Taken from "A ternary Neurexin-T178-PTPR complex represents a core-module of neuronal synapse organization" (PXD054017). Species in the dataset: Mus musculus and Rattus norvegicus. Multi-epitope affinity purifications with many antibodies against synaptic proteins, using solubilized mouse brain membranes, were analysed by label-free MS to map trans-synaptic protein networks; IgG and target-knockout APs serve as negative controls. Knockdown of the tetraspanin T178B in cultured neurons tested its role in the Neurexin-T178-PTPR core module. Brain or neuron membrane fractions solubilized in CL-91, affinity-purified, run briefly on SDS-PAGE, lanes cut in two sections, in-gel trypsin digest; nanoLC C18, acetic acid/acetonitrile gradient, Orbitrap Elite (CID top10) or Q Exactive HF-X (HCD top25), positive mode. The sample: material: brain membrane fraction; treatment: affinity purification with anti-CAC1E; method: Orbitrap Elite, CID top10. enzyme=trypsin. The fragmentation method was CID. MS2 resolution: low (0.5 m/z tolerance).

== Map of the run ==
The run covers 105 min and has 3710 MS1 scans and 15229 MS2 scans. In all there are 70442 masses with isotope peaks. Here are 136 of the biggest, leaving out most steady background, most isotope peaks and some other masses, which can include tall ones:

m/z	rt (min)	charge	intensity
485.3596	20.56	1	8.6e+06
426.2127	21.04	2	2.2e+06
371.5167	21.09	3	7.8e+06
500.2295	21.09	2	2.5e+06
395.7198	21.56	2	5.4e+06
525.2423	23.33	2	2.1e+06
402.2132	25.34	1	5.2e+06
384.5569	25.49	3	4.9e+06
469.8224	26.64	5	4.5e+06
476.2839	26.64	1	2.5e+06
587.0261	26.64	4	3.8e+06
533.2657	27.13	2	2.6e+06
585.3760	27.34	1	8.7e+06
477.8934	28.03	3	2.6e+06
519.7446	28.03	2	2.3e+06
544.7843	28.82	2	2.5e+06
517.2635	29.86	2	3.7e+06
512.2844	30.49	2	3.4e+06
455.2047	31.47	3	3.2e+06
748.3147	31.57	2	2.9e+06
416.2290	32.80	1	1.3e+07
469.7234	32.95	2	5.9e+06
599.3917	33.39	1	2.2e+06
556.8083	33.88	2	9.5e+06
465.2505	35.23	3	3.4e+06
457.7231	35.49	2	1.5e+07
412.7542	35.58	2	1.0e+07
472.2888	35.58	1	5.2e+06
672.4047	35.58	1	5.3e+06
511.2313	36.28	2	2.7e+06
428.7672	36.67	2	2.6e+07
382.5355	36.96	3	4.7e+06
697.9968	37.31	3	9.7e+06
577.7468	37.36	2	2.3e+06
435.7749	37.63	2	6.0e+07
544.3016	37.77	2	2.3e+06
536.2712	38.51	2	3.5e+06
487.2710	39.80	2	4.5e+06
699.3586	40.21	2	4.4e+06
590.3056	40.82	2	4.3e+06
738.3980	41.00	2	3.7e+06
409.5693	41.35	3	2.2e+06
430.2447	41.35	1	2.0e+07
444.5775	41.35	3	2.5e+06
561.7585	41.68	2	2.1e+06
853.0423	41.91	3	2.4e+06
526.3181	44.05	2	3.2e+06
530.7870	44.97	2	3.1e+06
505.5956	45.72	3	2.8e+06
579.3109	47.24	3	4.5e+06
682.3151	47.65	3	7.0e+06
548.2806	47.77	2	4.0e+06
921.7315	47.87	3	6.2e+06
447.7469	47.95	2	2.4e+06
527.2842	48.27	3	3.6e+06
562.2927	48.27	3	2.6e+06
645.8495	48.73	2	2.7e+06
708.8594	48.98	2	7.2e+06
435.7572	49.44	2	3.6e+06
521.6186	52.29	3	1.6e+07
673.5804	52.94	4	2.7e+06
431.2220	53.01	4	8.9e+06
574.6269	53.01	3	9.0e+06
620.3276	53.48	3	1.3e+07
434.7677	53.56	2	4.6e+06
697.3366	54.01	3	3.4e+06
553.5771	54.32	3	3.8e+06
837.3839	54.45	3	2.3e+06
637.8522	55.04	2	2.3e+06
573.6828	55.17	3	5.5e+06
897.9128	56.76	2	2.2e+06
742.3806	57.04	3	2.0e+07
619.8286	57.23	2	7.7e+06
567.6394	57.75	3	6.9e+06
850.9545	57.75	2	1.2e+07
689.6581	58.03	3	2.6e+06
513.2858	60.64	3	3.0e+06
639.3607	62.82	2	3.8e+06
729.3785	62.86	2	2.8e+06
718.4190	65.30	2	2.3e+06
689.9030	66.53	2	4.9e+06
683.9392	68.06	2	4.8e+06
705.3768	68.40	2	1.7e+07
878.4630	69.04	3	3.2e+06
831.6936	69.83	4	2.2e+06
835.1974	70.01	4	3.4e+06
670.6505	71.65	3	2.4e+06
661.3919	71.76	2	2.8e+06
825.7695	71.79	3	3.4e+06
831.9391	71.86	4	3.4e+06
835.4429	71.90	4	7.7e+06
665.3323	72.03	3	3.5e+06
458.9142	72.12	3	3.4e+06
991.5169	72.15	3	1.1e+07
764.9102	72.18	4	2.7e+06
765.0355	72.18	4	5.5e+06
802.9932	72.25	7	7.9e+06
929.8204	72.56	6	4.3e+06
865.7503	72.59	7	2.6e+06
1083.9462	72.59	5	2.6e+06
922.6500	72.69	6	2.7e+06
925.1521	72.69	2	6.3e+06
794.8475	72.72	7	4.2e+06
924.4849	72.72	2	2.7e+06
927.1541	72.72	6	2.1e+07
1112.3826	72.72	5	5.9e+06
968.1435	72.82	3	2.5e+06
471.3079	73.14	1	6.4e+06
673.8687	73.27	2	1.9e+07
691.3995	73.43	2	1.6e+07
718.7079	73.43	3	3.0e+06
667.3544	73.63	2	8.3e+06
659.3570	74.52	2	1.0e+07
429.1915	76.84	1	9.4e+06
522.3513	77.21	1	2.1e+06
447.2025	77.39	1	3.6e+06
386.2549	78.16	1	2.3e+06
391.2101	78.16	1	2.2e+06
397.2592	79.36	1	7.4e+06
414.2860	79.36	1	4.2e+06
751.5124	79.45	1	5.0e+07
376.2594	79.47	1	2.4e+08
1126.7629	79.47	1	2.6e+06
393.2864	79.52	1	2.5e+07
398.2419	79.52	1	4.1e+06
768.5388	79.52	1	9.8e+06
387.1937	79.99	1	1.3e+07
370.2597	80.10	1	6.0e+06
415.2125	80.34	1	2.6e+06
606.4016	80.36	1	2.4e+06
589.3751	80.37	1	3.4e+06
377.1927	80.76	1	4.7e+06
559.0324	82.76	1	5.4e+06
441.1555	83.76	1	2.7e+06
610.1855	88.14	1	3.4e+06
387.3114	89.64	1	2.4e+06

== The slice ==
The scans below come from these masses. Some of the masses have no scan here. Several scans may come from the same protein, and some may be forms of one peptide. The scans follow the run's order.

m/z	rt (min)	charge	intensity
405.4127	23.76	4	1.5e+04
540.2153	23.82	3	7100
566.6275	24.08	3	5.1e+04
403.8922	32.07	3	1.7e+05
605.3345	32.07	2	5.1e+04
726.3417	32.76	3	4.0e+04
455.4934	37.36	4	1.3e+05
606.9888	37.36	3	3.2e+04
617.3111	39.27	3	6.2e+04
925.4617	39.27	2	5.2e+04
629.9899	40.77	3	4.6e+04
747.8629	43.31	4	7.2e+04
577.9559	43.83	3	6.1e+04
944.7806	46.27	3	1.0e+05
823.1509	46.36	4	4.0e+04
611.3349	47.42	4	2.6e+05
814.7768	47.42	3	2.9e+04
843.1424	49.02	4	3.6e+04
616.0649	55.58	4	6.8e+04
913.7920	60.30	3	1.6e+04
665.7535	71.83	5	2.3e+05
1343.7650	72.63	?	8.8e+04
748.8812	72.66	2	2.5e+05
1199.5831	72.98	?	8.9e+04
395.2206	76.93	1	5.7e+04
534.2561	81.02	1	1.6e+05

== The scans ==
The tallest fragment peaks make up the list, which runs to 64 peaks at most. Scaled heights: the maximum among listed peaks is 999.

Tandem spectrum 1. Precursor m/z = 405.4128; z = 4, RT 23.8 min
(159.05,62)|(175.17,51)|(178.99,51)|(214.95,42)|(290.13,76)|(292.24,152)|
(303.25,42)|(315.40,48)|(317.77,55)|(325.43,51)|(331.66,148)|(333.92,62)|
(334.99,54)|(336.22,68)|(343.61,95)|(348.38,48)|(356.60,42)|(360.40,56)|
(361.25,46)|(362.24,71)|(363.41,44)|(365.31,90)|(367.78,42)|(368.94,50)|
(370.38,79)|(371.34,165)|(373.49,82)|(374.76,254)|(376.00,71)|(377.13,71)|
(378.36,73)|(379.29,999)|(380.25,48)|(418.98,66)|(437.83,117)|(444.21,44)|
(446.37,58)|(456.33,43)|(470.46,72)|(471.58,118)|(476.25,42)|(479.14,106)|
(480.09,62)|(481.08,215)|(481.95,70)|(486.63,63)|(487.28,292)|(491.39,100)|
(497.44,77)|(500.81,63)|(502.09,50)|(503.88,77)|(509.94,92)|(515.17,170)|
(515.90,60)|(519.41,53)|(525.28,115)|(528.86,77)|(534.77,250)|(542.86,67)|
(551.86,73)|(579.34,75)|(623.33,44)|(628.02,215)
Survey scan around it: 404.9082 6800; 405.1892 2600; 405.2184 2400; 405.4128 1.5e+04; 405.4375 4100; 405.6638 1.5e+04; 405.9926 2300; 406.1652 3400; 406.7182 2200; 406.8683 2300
Fragment annotation: imm(W) = 159.05 | y1+ = 178.99 | b7+++ = 292.24 | b5++ = 331.66 | y2+ = 365.31 | b6-H2O++ = 371.34 | b9+++ or y5++ = 373.49 | b7++ = 437.83 | y7++ = 479.14 | b11+++ = 481.08 | b4+ = 525.28 | b10++ = 628.02
Suggested sequence: HSYHHPDQDHWC[+57.0215] - near certain, 98%

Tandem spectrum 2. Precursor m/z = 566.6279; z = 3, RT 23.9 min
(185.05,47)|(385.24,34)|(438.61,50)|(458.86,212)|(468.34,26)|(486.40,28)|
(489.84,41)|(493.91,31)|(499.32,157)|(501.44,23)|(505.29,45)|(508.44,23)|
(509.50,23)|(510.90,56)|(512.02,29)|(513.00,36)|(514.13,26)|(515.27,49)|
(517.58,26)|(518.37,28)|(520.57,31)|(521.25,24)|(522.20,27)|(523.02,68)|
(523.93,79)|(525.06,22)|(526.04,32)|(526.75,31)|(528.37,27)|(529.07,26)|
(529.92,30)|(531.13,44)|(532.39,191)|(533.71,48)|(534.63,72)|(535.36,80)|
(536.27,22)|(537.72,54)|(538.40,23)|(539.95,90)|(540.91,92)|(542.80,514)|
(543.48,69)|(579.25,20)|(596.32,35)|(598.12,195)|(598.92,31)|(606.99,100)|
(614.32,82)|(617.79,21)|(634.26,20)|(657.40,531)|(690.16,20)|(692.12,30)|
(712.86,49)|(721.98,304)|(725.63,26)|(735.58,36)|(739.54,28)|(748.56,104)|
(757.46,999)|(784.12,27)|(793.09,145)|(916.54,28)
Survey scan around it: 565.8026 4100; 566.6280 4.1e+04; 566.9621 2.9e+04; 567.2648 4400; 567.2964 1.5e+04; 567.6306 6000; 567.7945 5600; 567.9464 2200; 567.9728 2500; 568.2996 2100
Fragment annotation: b2+ = 185.05 | b4+ = 385.24 | y8++ = 458.86 | b5+ = 486.40 | y10++ = 542.80 | b6-H2O+ = 596.32 | y11-H2O++ or y11-NH3++ = 598.12 | y11++ = 606.99 | b6+ = 614.32 | y5+ = 634.26 | y12++ = 657.40 | y13++ = 721.98 | y14-H2O++ = 748.56 | y14++ = 757.46 | y15++ = 793.09 | y8+ = 916.54
Suggested sequence: LAAETQPAPNASPM[+15.9949]KR - near certain, 99%

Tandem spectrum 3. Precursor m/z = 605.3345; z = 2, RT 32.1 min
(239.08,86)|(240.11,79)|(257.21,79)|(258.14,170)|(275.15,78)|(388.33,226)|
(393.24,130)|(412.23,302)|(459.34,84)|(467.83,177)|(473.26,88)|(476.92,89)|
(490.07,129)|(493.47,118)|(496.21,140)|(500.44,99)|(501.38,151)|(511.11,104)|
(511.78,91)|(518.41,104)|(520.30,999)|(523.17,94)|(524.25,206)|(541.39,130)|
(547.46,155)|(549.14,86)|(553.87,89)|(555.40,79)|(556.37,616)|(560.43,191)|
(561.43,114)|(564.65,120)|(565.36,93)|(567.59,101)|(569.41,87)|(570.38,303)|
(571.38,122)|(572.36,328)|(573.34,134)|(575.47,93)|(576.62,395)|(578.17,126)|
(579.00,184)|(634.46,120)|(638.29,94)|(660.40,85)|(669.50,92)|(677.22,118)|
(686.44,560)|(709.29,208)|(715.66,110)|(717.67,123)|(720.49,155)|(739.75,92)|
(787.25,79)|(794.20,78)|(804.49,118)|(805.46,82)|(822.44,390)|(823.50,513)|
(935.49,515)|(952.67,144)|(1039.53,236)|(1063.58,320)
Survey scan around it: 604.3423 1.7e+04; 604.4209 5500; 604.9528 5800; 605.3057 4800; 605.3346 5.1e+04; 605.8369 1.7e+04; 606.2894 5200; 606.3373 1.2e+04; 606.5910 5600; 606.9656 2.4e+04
Fragment annotation: y2-H2O+ = 257.21 | b3+ = 258.14 | y2+ = 275.15 | y3+ = 388.33 | y7++ = 412.23 | y8++ = 476.92 | y4+ = 501.38 | y9++ = 520.30 | b5+ = 524.25 | y5-NH3+ = 555.40 | y5+ = 572.36 | y5+ isotope = 573.34 | b6+ = 638.29 | y6+ = 686.44 | b7+ = 709.29 | b8-H2O+ = 804.49 | b8+ = 822.44 | y7+ = 823.50 | b9+ = 935.49 | y8+ = 952.67 | y9+ = 1039.53 | b10+ = 1063.58
Suggested sequence: GLSEHNALLQK - near certain, 99%

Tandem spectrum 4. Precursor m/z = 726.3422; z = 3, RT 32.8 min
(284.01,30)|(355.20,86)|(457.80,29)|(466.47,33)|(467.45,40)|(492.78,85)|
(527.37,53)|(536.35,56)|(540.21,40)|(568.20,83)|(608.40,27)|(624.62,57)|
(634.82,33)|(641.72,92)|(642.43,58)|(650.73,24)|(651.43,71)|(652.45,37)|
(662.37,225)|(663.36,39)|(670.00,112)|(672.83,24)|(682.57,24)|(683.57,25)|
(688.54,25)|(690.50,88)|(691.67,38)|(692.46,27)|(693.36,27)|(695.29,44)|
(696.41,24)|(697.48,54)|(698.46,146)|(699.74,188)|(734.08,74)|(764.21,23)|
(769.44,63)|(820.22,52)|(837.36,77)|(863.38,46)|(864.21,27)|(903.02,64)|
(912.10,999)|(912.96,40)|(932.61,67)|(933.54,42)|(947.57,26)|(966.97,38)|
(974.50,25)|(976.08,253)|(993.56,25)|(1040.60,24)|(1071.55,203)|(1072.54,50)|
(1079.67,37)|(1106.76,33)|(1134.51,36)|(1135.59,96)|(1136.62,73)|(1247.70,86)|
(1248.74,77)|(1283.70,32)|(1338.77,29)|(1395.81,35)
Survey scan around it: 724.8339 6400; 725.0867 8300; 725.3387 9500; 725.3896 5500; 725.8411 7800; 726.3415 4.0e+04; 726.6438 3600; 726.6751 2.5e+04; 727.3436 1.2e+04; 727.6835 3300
Fragment annotation: b4+ = 355.20 | y6+ = 651.43 | y6+ isotope = 652.45 | y13++ = 670.00 | b16-H2O++ = 690.50 | b8-H2O+ = 693.36 | y14++ = 698.46 | b16++ = 699.74 | y15++ = 734.08 | y16++ = 769.44 | y8+ = 837.36 | y18++ = 863.38 | y19++ = 912.10 | y20++ = 947.57 | y9+ = 974.50 | y21++ = 976.08 | b12+ = 993.56 | y22++ = 1040.60 | y10+ = 1071.55 | y10+ isotope = 1072.54 | b13+ = 1106.76 | y13+ = 1338.77 | y14+ = 1395.81
Suggested sequence: PEGAPSTAAGPGLPHGEGSTAC[+57.0215]R - near certain, 99%

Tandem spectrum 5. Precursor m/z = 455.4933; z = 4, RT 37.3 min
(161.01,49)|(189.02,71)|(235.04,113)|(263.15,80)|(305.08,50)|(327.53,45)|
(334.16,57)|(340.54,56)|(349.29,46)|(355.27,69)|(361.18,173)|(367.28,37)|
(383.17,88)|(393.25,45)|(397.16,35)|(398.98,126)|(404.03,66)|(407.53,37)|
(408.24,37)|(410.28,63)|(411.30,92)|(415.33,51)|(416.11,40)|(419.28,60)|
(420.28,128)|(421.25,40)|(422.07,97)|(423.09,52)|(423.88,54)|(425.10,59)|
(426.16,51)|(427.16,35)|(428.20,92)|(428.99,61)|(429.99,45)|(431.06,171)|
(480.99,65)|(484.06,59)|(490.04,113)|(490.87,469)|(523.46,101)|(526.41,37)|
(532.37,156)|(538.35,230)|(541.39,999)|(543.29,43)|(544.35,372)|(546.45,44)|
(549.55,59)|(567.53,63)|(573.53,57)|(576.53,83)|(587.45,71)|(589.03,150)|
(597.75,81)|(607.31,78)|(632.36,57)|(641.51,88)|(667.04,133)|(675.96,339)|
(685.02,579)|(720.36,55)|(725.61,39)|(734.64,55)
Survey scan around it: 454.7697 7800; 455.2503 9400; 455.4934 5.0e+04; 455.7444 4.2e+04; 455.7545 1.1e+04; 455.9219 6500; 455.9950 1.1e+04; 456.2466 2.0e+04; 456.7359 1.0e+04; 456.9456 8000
Fragment annotation: b2+ = 189.02 | b3-H2O+ = 334.16 | y6++ = 383.17 | y10+++ = 398.98 | b8-H2O++ = 411.30 | b8++ = 420.28 | y11+++ = 428.20 | y8++ = 490.87 | y9-H2O++ = 532.37 | b5+ = 538.35 | y4+ = 541.39 | y14+++ = 544.35 | y10-H2O++ = 589.03 | y10++ = 597.75 | b6-H2O+ = 607.31 | y11++ = 641.51 | y12-H2O++ = 675.96 | y12++ = 685.02 | b7-H2O+ = 720.36
Suggested sequence: TSYVSSLTSQSHPLRR - near certain, 99%

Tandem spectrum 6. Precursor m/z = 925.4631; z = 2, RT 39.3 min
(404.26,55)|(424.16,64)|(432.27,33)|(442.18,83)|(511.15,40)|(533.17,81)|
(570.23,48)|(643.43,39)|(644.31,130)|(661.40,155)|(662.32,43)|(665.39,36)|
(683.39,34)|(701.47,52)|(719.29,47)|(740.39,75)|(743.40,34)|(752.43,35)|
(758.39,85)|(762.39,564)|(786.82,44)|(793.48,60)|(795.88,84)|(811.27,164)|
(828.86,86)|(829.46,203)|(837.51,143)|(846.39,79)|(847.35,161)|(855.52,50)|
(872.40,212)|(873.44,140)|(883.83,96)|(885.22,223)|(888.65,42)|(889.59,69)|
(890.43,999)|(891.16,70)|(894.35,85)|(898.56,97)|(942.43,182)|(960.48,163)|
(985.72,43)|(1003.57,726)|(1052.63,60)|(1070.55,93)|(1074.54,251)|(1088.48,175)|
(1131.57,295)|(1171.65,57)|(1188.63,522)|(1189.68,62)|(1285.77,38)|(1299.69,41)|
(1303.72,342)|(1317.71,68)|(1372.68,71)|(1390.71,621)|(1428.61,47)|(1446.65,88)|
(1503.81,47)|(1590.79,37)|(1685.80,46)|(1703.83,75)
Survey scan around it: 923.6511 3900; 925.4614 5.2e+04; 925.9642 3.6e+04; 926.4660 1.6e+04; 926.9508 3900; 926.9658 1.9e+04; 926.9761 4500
Fragment annotation: y4+ = 404.26 | a5+ = 432.27 | b5-H2O+ = 442.18 | y5+ = 533.17 | b7-H2O+ or y6-NH3+ = 644.31 | y6+ = 661.40 | b7+ = 662.32 | b8+ = 719.29 | y15-H2O++ = 743.40 | y15++ = 752.43 | b9-H2O+ = 758.39 | y7+ = 762.39 | y16++ = 795.88 | b10-H2O+ = 829.46 | y17-H2O++ = 837.51 | y17++ = 846.39 | b10+ = 847.35 | y8-H2O+ = 872.40 | y8+ = 890.43 | b11-H2O+ = 942.43 | b11+ = 960.48 | y9+ = 1003.57 | b12-H2O+ = 1070.55 | y10+ = 1074.54 | b12+ = 1088.48 | y11+ = 1131.57 | y12+ = 1188.63 | y13-H2O+ = 1285.77 | b14-H2O+ = 1299.69 | y13+ = 1303.72 | b14+ = 1317.71 | y14-H2O+ = 1372.68 | y14+ = 1390.71 | b15-H2O+ = 1428.61 | b15+ = 1446.65 | y15+ = 1503.81 | b18-H2O+ = 1685.80 | b18+ = 1703.83
Suggested sequence: SATSLSN[+0.9840]GGAIQTQESGIK - near certain, 99%

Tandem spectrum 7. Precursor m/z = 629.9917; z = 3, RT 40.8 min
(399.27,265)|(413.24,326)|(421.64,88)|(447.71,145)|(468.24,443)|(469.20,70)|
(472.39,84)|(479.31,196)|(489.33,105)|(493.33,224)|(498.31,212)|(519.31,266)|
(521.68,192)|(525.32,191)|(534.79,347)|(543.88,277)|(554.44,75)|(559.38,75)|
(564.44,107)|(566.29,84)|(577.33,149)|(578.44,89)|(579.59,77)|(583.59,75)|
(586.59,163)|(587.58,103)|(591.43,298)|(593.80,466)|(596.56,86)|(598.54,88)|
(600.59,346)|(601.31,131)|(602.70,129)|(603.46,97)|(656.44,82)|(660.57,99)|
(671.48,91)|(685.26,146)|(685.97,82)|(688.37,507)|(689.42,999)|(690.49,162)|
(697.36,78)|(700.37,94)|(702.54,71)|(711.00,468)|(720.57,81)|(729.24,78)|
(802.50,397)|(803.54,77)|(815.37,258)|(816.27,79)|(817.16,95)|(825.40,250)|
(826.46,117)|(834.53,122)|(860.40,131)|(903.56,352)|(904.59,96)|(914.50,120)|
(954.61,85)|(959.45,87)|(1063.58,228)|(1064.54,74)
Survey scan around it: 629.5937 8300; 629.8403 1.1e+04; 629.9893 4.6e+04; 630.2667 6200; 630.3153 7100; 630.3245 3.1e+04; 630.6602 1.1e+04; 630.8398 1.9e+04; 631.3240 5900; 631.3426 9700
Fragment annotation: b7++ = 413.24 | b4+ = 468.24 | b4+ isotope = 469.20 | b8++ = 493.33 | y5+ = 519.31 | b5+ = 525.32 | b9-H2O++ = 534.79 | b9++ = 543.88 | b10-H2O++ = 591.43 | y11++ = 601.31 | b12++ = 685.26 | b6+ = 688.37 | y7+ = 689.42 | y7+ isotope = 690.49 | y13++ = 711.00 | y8+ = 802.50 | y8+ isotope = 803.54 | y15++ = 817.16 | b7+ = 825.40 | b7+ isotope = 826.46 | y9+ = 903.56 | y9+ isotope = 904.59 | y10+ = 1063.58 | y10+ isotope = 1064.54
Suggested sequence: RVPN[+0.9840]GYHC[+57.0215]TLGLSTGVR - near certain, 98%

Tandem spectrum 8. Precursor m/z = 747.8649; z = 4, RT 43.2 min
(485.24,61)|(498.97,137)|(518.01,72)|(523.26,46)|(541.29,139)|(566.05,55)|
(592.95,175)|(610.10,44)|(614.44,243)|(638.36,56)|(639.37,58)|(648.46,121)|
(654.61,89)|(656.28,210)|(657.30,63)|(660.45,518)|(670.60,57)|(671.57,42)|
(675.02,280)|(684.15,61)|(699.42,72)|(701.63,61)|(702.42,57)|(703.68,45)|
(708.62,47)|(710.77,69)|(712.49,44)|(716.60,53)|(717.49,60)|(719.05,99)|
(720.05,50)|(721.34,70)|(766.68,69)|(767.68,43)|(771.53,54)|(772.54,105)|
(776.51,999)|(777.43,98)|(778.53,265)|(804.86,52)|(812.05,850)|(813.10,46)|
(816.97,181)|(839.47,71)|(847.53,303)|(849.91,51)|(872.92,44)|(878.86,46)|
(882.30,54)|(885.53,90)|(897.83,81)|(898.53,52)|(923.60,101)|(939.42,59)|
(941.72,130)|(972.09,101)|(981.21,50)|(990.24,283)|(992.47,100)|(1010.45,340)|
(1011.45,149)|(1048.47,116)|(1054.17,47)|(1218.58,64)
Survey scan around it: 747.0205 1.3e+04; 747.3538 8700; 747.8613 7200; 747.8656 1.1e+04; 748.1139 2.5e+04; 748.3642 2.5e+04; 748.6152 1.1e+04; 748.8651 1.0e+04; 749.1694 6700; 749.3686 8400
Fragment annotation: b6-H2O+ = 523.26 | b6+ = 541.29 | y11++ = 614.44 | b7-H2O+ = 638.36 | b14++ = 648.46 | b7+ = 656.28 | b7+ isotope = 657.30 | y20+++ = 660.45 | b15-H2O++ = 675.02 | y15++ = 776.51 | y24+++ = 778.53 | y16++ = 812.05 | y25+++ = 816.97 | y17++ = 847.53 | b9+ = 882.30 | y18++ = 897.83 | b10+ = 939.42 | y19++ = 941.72 | y20++ = 990.24 | b11-H2O+ = 992.47 | b11+ = 1010.45 | b11+ isotope = 1011.45 | y22++ = 1054.17
Suggested sequence: GPSLSVDPEGAPSTAAGPGLPHGEGSTAC[+57.0215]RR - near certain, 99%

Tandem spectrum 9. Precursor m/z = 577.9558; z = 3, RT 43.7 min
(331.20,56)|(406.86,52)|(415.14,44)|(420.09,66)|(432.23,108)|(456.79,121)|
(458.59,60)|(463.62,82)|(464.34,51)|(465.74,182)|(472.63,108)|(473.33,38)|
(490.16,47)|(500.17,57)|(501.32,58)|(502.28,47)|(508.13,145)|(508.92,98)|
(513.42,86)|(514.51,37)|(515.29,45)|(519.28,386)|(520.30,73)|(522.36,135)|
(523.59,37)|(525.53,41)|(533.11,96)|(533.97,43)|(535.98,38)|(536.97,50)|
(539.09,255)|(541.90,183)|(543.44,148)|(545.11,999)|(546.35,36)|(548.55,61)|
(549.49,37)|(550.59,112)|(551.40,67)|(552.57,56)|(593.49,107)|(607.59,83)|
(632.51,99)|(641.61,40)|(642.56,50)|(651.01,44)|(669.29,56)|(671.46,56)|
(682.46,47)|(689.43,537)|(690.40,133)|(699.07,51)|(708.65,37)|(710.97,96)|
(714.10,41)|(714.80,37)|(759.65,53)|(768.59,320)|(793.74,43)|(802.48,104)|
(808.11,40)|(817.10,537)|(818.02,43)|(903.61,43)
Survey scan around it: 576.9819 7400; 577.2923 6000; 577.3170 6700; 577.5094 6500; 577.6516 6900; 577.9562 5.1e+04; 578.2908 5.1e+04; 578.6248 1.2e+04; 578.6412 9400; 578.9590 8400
Against scan 7, this peptide measures about 156.11 Da lighter. The peaks in common include scan 7's y5+, y7+, y8+, y9+, y13++ and y15++. Moved by the same mass, divided by the ion's charge: scan 7's b7+ to 669.29 (b6+ here), b9++ to 465.74 (b8++ here), b12++ to 607.59 (b11++ here).
Fragment annotation: y3+ = 331.20 | y4+ = 432.23 | b8-H2O++ = 456.79 | b8++ = 465.74 | y5-H2O+ = 501.32 | b9-H2O++ = 513.42 | y5+ = 519.28 | y5+ isotope = 520.30 | b9++ = 522.36 | b10-H2O++ = 541.90 | y15+++ = 545.11 | b11++ = 607.59 | y6+ = 632.51 | b6+ = 669.29 | y12++ = 682.46 | y7+ = 689.43 | y7+ isotope = 690.40 | y13++ = 710.97 | y14++ = 768.59 | y8+ = 802.48 | y15++ = 817.10 | y9+ = 903.61
Suggested sequence: VPN[+0.9840]GYHC[+57.0215]TLGLSTGVR - very likely, 95%

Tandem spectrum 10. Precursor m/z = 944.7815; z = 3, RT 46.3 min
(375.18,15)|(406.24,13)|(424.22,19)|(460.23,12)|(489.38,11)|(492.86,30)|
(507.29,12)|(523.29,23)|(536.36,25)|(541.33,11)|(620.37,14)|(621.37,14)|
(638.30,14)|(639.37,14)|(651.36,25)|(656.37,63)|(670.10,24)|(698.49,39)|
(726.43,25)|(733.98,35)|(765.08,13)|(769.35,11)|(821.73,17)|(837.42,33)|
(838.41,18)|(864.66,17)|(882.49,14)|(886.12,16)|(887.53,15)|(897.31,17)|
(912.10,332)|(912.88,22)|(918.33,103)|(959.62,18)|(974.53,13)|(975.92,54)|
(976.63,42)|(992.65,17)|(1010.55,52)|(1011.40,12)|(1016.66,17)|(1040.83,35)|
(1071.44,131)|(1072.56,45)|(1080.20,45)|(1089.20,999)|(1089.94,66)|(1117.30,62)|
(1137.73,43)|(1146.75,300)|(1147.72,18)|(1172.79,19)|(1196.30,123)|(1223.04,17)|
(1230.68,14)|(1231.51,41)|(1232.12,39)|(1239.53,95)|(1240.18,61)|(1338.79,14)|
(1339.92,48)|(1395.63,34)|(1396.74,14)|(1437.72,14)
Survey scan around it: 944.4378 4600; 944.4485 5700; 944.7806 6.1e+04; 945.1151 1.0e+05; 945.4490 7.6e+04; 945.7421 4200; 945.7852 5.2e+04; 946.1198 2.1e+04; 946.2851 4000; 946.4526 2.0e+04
Relative to scan 8, the neutral mass is about 156.11 Da lighter. Recurring here: that scan's b7+ and b11+. Shifted by that mass, divided by the ion's charge: that scan's y11++ to 536.36 (y10++ here), y15++ to 698.49 (y14++ here), y16++ to 733.98 (y15++ here), y20++ to 912.10 (y19++ here), y22++ to 975.92 (y21++ here).
Fragment annotation: b6-H2O+ = 523.29 | y10++ = 536.36 | y6+ = 651.36 | b7+ = 656.37 | y13++ = 670.10 | y14++ = 698.49 | y23+++ = 726.43 | y15++ = 733.98 | y8+ = 837.42 | y8+ isotope = 838.41 | y19++ = 912.10 | y21++ = 975.92 | b11+ = 1010.55 | b11+ isotope = 1011.40 | y10+ = 1071.44 | y10+ isotope = 1072.56 | y23-H2O++ = 1080.20 | y23++ = 1089.20 | y24-H2O++ = 1137.73 | y24++ = 1146.75 | y25++ = 1196.30 | y26++ = 1239.53 | y28++ = 1339.92 | y14+ = 1395.63 | y14+ isotope = 1396.74 | b16+ = 1437.72
Suggested sequence: GPSLSVDPEGAPSTAAGPGLPHGEGSTAC[+57.0215]R - near certain, 99%

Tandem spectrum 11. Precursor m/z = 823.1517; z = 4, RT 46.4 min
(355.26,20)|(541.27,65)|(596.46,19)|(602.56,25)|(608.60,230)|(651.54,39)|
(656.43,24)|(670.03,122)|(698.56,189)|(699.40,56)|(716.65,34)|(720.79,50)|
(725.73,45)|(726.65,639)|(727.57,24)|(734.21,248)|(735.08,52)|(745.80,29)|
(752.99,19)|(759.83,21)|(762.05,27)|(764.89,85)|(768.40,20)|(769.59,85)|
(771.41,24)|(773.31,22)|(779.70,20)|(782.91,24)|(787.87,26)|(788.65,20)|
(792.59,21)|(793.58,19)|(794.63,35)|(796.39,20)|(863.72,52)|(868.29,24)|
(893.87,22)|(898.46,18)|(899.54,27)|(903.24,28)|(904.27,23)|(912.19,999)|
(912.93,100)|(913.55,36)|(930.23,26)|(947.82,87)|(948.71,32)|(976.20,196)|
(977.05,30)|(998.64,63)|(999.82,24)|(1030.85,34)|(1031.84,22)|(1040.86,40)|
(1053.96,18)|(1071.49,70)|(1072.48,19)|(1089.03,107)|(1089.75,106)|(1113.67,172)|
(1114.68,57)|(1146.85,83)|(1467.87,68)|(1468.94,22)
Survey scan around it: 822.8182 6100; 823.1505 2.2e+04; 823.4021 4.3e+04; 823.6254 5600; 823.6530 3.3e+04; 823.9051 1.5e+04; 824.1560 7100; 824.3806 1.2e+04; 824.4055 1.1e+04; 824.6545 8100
Against scan 10, the neutral mass is about 457.26 Da heavier. Shared peaks include that scan's y10+, y13++, y14++, y19++, y21++, y23++, y23+++ and y24++. Moved by the same mass: that scan's b7+ to 1113.67 (b11+ here), b11+ to 1467.87 (b15+ here).
Fragment annotation: y19+++ = 608.60 | y13++ = 670.03 | y14++ = 698.56 | y23+++ = 726.65 | y15++ or b15++ = 734.21 | y24+++ = 764.89 | y16++ = 769.59 | y18++ = 863.72 | b9+ = 899.54 | y19++ = 912.19 | b19++ = 912.93 | y20++ = 947.82 | y21++ = 976.20 | b10+ = 998.64 | b10+ isotope = 999.82 | y10+ = 1071.49 | y10+ isotope = 1072.48 | y23++ = 1089.03 | b11+ = 1113.67 | b11+ isotope = 1114.68 | y24++ = 1146.85 | b15+ = 1467.87 | b15+ isotope = 1468.94
Suggested sequence: SLEKGPSLSVDPEGAPSTAAGPGLPHGEGSTAC[+57.0215]R - near certain, 99%

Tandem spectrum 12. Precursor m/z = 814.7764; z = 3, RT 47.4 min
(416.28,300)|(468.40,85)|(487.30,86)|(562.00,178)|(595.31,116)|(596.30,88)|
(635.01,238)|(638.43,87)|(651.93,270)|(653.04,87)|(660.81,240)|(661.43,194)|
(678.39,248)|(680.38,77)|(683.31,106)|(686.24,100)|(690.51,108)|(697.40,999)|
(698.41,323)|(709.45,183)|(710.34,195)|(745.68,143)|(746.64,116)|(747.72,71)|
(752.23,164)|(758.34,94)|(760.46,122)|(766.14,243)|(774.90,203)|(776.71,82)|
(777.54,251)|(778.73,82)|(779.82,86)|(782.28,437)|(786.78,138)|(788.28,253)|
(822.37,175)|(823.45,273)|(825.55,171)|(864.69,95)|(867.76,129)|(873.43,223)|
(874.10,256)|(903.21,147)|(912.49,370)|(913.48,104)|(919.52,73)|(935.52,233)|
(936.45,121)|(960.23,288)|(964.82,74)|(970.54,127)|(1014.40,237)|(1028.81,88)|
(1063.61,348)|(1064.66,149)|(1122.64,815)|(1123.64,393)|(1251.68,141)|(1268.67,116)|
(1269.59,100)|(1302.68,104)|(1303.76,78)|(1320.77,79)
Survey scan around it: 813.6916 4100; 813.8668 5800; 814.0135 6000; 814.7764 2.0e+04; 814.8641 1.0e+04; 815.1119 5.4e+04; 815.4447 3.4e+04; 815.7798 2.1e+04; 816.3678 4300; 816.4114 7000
Against scan 3, this peptide measures about 1232.65 Da heavier. Shared peaks include that scan's b6+, b8+, b9+ and b10+. Shifted by that mass, divided by the ion's charge: that scan's y7++ to 1028.81 (y19++ here).
Fragment annotation: y4+ = 416.28 | b9++ = 468.40 | y5+ = 487.30 | y11++ = 562.00 | b6+ = 638.43 | b12-H2O++ = 651.93 | b12++ = 660.81 | y7-NH3+ = 680.38 | y13++ = 690.51 | y7+ = 697.40 | y7+ isotope = 698.41 | b13++ or b7+ = 709.45 | b14++ = 766.14 | b8+ = 822.37 | y8+ = 825.55 | y16++ = 867.76 | b16++ = 873.43 | y17++ = 903.21 | y9+ = 912.49 | y9+ isotope = 913.48 | b9+ = 935.52 | b9+ isotope = 936.45 | y18++ = 960.23 | b19++ = 1014.40 | y19++ = 1028.81 | b10+ = 1063.61 | b10+ isotope = 1064.66 | y11+ = 1122.64 | y11+ isotope = 1123.64 | y12+ = 1251.68 | b12-H2O+ = 1302.68 | b12-H2O+ isotope = 1303.76 | b12+ = 1320.77
Suggested sequence: GLSEHNALLQKEPLSQPLAPGSR - near certain, 99%

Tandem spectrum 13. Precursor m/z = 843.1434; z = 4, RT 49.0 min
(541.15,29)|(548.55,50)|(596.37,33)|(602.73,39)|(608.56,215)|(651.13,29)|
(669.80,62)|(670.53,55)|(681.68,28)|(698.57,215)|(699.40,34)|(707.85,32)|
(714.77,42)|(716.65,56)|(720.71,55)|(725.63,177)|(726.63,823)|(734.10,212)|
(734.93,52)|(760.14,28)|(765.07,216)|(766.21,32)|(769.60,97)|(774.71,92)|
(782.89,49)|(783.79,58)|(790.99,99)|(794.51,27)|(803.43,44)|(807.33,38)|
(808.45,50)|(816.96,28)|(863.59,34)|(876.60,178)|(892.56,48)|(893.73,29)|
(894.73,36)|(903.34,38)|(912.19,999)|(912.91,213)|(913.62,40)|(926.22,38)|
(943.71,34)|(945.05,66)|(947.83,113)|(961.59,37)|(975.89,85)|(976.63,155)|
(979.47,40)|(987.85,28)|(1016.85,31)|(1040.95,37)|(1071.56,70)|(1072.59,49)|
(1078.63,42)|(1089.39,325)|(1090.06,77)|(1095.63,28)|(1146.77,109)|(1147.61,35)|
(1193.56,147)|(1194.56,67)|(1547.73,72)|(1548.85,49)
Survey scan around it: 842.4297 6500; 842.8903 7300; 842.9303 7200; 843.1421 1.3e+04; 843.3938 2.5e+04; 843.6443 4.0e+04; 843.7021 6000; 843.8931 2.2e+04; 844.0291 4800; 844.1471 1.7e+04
Fragment annotation: b11-H3PO4++ = 548.55 | y19+++ = 608.56 | y14++ = 698.57 | b15-H3PO4++ = 725.63 | y23+++ = 726.63 | y15++ = 734.10 | y24+++ = 765.07 | y16++ = 769.60 | b15++ = 774.71 | b8-H3PO4+ = 794.51 | y18++ = 863.59 | b8+ = 892.56 | b8+ isotope = 893.73 | y19++ = 912.19 | y20++ = 947.83 | y21++ = 975.89 | b9+ = 979.47 | y10+ = 1071.56 | y10+ isotope = 1072.59 | b10+ = 1078.63 | y23++ = 1089.39 | b11-H3PO4+ = 1095.63 | y24++ = 1146.77 | b11+ = 1193.56 | b11+ isotope = 1194.56 | b15+ = 1547.73 | b15+ isotope = 1548.85
Suggested sequence: SLEKGPS[+79.9663]LSVDPEGAPSTAAGPGLPHGEGSTAC[+57.0215]R - toss-up, 40%; else SLEKGPSLS[+79.9663]VDPEGAPSTAAGPGLPHGEGSTAC[+57.0215]R - long shot, 30%; else S[+79.9663]LEKGPSLSVDPEGAPSTAAGPGLPHGEGSTAC[+57.0215]R - long shot, 20%
Too few site-determining ions to place the modification firmly.

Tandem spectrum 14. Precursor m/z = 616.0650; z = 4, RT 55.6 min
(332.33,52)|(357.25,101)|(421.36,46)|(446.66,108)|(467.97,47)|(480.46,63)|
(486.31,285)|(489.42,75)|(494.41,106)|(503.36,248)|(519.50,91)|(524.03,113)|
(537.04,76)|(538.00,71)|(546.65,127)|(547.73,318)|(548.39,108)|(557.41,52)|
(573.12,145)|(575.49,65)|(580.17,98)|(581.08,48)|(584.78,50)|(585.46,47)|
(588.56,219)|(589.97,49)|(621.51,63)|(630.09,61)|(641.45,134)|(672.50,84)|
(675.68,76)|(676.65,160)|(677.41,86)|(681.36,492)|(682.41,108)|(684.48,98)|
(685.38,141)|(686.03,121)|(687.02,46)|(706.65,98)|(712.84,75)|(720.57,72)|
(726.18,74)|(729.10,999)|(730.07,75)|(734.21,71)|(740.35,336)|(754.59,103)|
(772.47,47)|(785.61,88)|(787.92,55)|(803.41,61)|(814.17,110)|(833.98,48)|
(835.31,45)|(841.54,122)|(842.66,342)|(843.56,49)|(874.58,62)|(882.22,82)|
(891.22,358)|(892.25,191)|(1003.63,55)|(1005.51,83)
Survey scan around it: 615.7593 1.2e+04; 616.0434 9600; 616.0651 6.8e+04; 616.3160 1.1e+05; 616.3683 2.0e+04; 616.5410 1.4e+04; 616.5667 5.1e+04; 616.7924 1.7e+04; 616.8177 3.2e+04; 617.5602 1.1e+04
Fragment annotation: y3+ = 357.25 | b9++ = 446.66 | y4+ = 494.41 | b10++ = 503.36 | y9++ = 519.50 | y10++ = 547.73 | y11++ = 621.51 | y5+ = 641.45 | b6+ = 681.36 | b6+ isotope = 682.41 | b13++ = 684.48 | y12++ = 685.38 | y20+++ = 706.65 | b14++ = 712.84 | y13++ = 729.10 | y21+++ = 740.35 | y6+ = 754.59 | y14++ = 785.61 | y15++ = 814.17 | b8+ = 835.31 | y7+ = 841.54 | y16++ = 842.66 | y17-H2O++ = 882.22 | y17++ = 891.22 | b10+ = 1005.51
Suggested sequence: DQTHQAPGGLSQM[+15.9949]GPVSLFHPLK - near certain, 99%

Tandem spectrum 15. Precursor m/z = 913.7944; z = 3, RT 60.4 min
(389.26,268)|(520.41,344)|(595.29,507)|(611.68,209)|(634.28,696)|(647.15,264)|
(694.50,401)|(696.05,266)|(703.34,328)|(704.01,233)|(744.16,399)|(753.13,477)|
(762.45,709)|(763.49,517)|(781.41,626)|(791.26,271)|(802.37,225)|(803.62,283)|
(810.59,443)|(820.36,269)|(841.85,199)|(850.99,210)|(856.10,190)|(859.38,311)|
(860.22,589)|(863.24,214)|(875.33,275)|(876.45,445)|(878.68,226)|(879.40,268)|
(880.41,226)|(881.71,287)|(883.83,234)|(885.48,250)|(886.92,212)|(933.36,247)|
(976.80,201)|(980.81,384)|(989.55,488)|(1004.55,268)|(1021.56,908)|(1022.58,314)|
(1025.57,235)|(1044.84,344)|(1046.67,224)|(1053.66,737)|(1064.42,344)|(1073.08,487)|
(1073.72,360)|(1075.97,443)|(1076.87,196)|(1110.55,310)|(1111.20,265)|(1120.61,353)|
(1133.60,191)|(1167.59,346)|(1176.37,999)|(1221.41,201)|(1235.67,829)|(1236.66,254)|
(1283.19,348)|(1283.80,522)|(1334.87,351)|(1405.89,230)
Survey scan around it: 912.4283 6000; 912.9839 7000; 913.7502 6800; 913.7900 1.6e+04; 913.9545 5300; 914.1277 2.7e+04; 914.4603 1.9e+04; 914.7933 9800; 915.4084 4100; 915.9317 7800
Fragment annotation: y3+ = 389.26 | y4+ = 520.41 | b6+ = 595.29 | b13++ = 611.68 | y5+ = 634.28 | b15++ or y12++ = 703.34 | b16++ = 753.13 | y6+ = 762.45 | y14++ or b17++ = 810.59 | b18-H2O++ = 850.99 | b18++ = 860.22 | b20++ = 989.55 | y8-NH3+ = 1004.55 | y8+ = 1021.56 | y8+ isotope = 1022.58 | b21++ = 1053.66 | y20++ = 1073.08 | b22++ = 1110.55 | y9+ or b12+ = 1120.61 | b23++ = 1176.37 | y10+ = 1235.67 | y10+ isotope = 1236.66 | b25++ = 1283.19 | y11+ or b14+ = 1334.87 | y12+ or b15+ = 1405.89
Suggested sequence: GHSAEIPVGQSGTLAVDVQMQNMTLR - near certain, 99%

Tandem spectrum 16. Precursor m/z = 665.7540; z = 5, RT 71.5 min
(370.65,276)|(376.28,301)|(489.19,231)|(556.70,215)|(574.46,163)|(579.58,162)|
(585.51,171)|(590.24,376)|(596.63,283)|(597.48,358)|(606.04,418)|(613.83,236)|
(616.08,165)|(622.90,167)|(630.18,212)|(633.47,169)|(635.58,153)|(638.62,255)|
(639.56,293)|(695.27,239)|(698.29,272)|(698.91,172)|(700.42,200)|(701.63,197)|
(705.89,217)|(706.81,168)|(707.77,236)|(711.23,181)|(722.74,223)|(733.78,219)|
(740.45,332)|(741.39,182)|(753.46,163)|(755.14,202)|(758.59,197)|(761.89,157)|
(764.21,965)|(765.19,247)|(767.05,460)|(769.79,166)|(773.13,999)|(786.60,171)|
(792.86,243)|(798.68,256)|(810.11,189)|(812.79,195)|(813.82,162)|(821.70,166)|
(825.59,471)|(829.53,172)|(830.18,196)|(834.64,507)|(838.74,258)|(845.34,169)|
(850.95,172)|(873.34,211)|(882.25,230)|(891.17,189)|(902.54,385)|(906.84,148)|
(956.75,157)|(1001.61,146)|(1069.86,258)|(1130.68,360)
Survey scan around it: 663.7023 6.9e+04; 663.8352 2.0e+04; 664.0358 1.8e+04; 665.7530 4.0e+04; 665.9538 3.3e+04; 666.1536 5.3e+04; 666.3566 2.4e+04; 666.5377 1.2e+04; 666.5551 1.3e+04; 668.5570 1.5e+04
Fragment annotation: none
Suggested sequence: no peptide assigned

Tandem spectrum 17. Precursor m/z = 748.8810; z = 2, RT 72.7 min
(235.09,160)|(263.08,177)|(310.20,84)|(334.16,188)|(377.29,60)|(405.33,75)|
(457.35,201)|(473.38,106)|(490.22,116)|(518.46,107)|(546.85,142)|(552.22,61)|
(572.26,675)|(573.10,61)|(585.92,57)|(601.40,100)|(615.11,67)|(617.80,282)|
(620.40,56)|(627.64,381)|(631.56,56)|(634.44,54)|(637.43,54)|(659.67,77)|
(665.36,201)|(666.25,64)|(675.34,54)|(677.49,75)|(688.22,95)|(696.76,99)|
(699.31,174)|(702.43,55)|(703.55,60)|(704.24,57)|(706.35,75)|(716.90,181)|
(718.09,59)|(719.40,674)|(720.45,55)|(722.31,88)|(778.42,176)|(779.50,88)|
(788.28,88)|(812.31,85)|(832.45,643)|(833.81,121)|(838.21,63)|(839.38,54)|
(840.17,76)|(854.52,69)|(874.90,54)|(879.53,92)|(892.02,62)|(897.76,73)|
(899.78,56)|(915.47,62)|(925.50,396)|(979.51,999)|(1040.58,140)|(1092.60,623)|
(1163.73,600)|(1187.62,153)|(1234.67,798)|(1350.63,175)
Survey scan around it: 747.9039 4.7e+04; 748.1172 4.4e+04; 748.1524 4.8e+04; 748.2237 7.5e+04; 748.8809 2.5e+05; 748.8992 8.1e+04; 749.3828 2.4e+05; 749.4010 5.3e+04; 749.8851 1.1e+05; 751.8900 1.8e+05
Fragment annotation: a2+ = 235.09 | b2+ = 263.08 | y2+ = 310.20 | b3+ = 334.16 | a4+ = 377.29 | b4+ = 405.33 | y3+ = 457.35 | y7++ or a5+ = 490.22 | b5+ = 518.46 | y8++ = 546.85 | y4+ = 572.26 | y4+ isotope = 573.10 | y10++ = 617.80 | a6+ = 637.43 | b6+ = 665.36 | b6+ isotope = 666.25 | y11++ = 699.31 | y5-NH3+ = 702.43 | y5+ = 719.40 | y5+ isotope = 720.45 | b7+ = 778.42 | b7+ isotope = 779.50 | y6+ = 832.45 | b8+ = 925.50 | y7+ = 979.51 | b9+ = 1040.58 | y8+ = 1092.60 | y9+ = 1163.73 | b10+ = 1187.62 | y10+ = 1234.67 | b11+ = 1350.63
Suggested sequence: VYAALM[+15.9949]IFDFYK - near certain, 99%

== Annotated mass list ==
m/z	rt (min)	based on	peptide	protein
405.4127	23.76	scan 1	HSYHHPDQDHWC[+57.0215]	Cacna1b
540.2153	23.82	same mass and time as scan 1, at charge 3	HSYHHPDQDHWC[+57.0215]	Cacna1b
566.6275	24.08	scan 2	LAAETQPAPNASPM[+15.9949]KR	Cacna1b
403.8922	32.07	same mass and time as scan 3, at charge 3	GLSEHNALLQK	Cacna1b
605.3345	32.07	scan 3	GLSEHNALLQK	Cacna1b
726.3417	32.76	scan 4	PEGAPSTAAGPGLPHGEGSTAC[+57.0215]R	Cacna1b
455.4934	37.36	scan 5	TSYVSSLTSQSHPLRR	Cacna1b
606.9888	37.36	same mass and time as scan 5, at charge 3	TSYVSSLTSQSHPLRR	Cacna1b
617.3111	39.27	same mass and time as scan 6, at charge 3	SATSLSN[+0.9840]GGAIQTQESGIK	Cacna1b
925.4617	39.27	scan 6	SATSLSN[+0.9840]GGAIQTQESGIK	Cacna1b
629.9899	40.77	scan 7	RVPN[+0.9840]GYHC[+57.0215]TLGLSTGVR	Cacna1b
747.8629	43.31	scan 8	GPSLSVDPEGAPSTAAGPGLPHGEGSTAC[+57.0215]RR	Cacna1b
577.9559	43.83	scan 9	VPN[+0.9840]GYHC[+57.0215]TLGLSTGVR	Cacna1b
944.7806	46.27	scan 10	GPSLSVDPEGAPSTAAGPGLPHGEGSTAC[+57.0215]R	Cacna1b
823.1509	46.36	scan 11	SLEKGPSLSVDPEGAPSTAAGPGLPHGEGSTAC[+57.0215]R	Cacna1b
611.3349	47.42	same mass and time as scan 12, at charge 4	GLSEHNALLQKEPLSQPLAPGSR	Cacna1b
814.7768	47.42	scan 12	GLSEHNALLQKEPLSQPLAPGSR	Cacna1b
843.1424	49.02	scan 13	SLEKGPS[+79.9663]LSVDPEGAPSTAAGPGLPHGEGSTAC[+57.0215]R (site uncertain)	Cacna1b
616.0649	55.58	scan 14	DQTHQAPGGLSQM[+15.9949]GPVSLFHPLK	Cacna1b
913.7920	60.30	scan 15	GHSAEIPVGQSGTLAVDVQMQNMTLR	Cacna1b
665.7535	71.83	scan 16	unknown	-
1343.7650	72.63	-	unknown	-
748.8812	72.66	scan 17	VYAALM[+15.9949]IFDFYK	Cacna1b
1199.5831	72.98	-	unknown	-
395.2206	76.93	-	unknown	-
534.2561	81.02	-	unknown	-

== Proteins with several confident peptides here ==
- Scans 1, 2, 3, 4, 5, 6, 7, 8, 9, 10, 11, 12, 13, 14, 15 and 17: 15 peptides of Voltage-dependent N-type calcium channel subunit alpha-1B (Cacna1b, O55017, Mus musculus). These scans cover residues 1845-1856, 1863-1885, 1907-1925, 1949-1974, 1996-2011, 2056-2090, 2219-2241, 2282-2313 and 2316-2327 of its 2327 residues.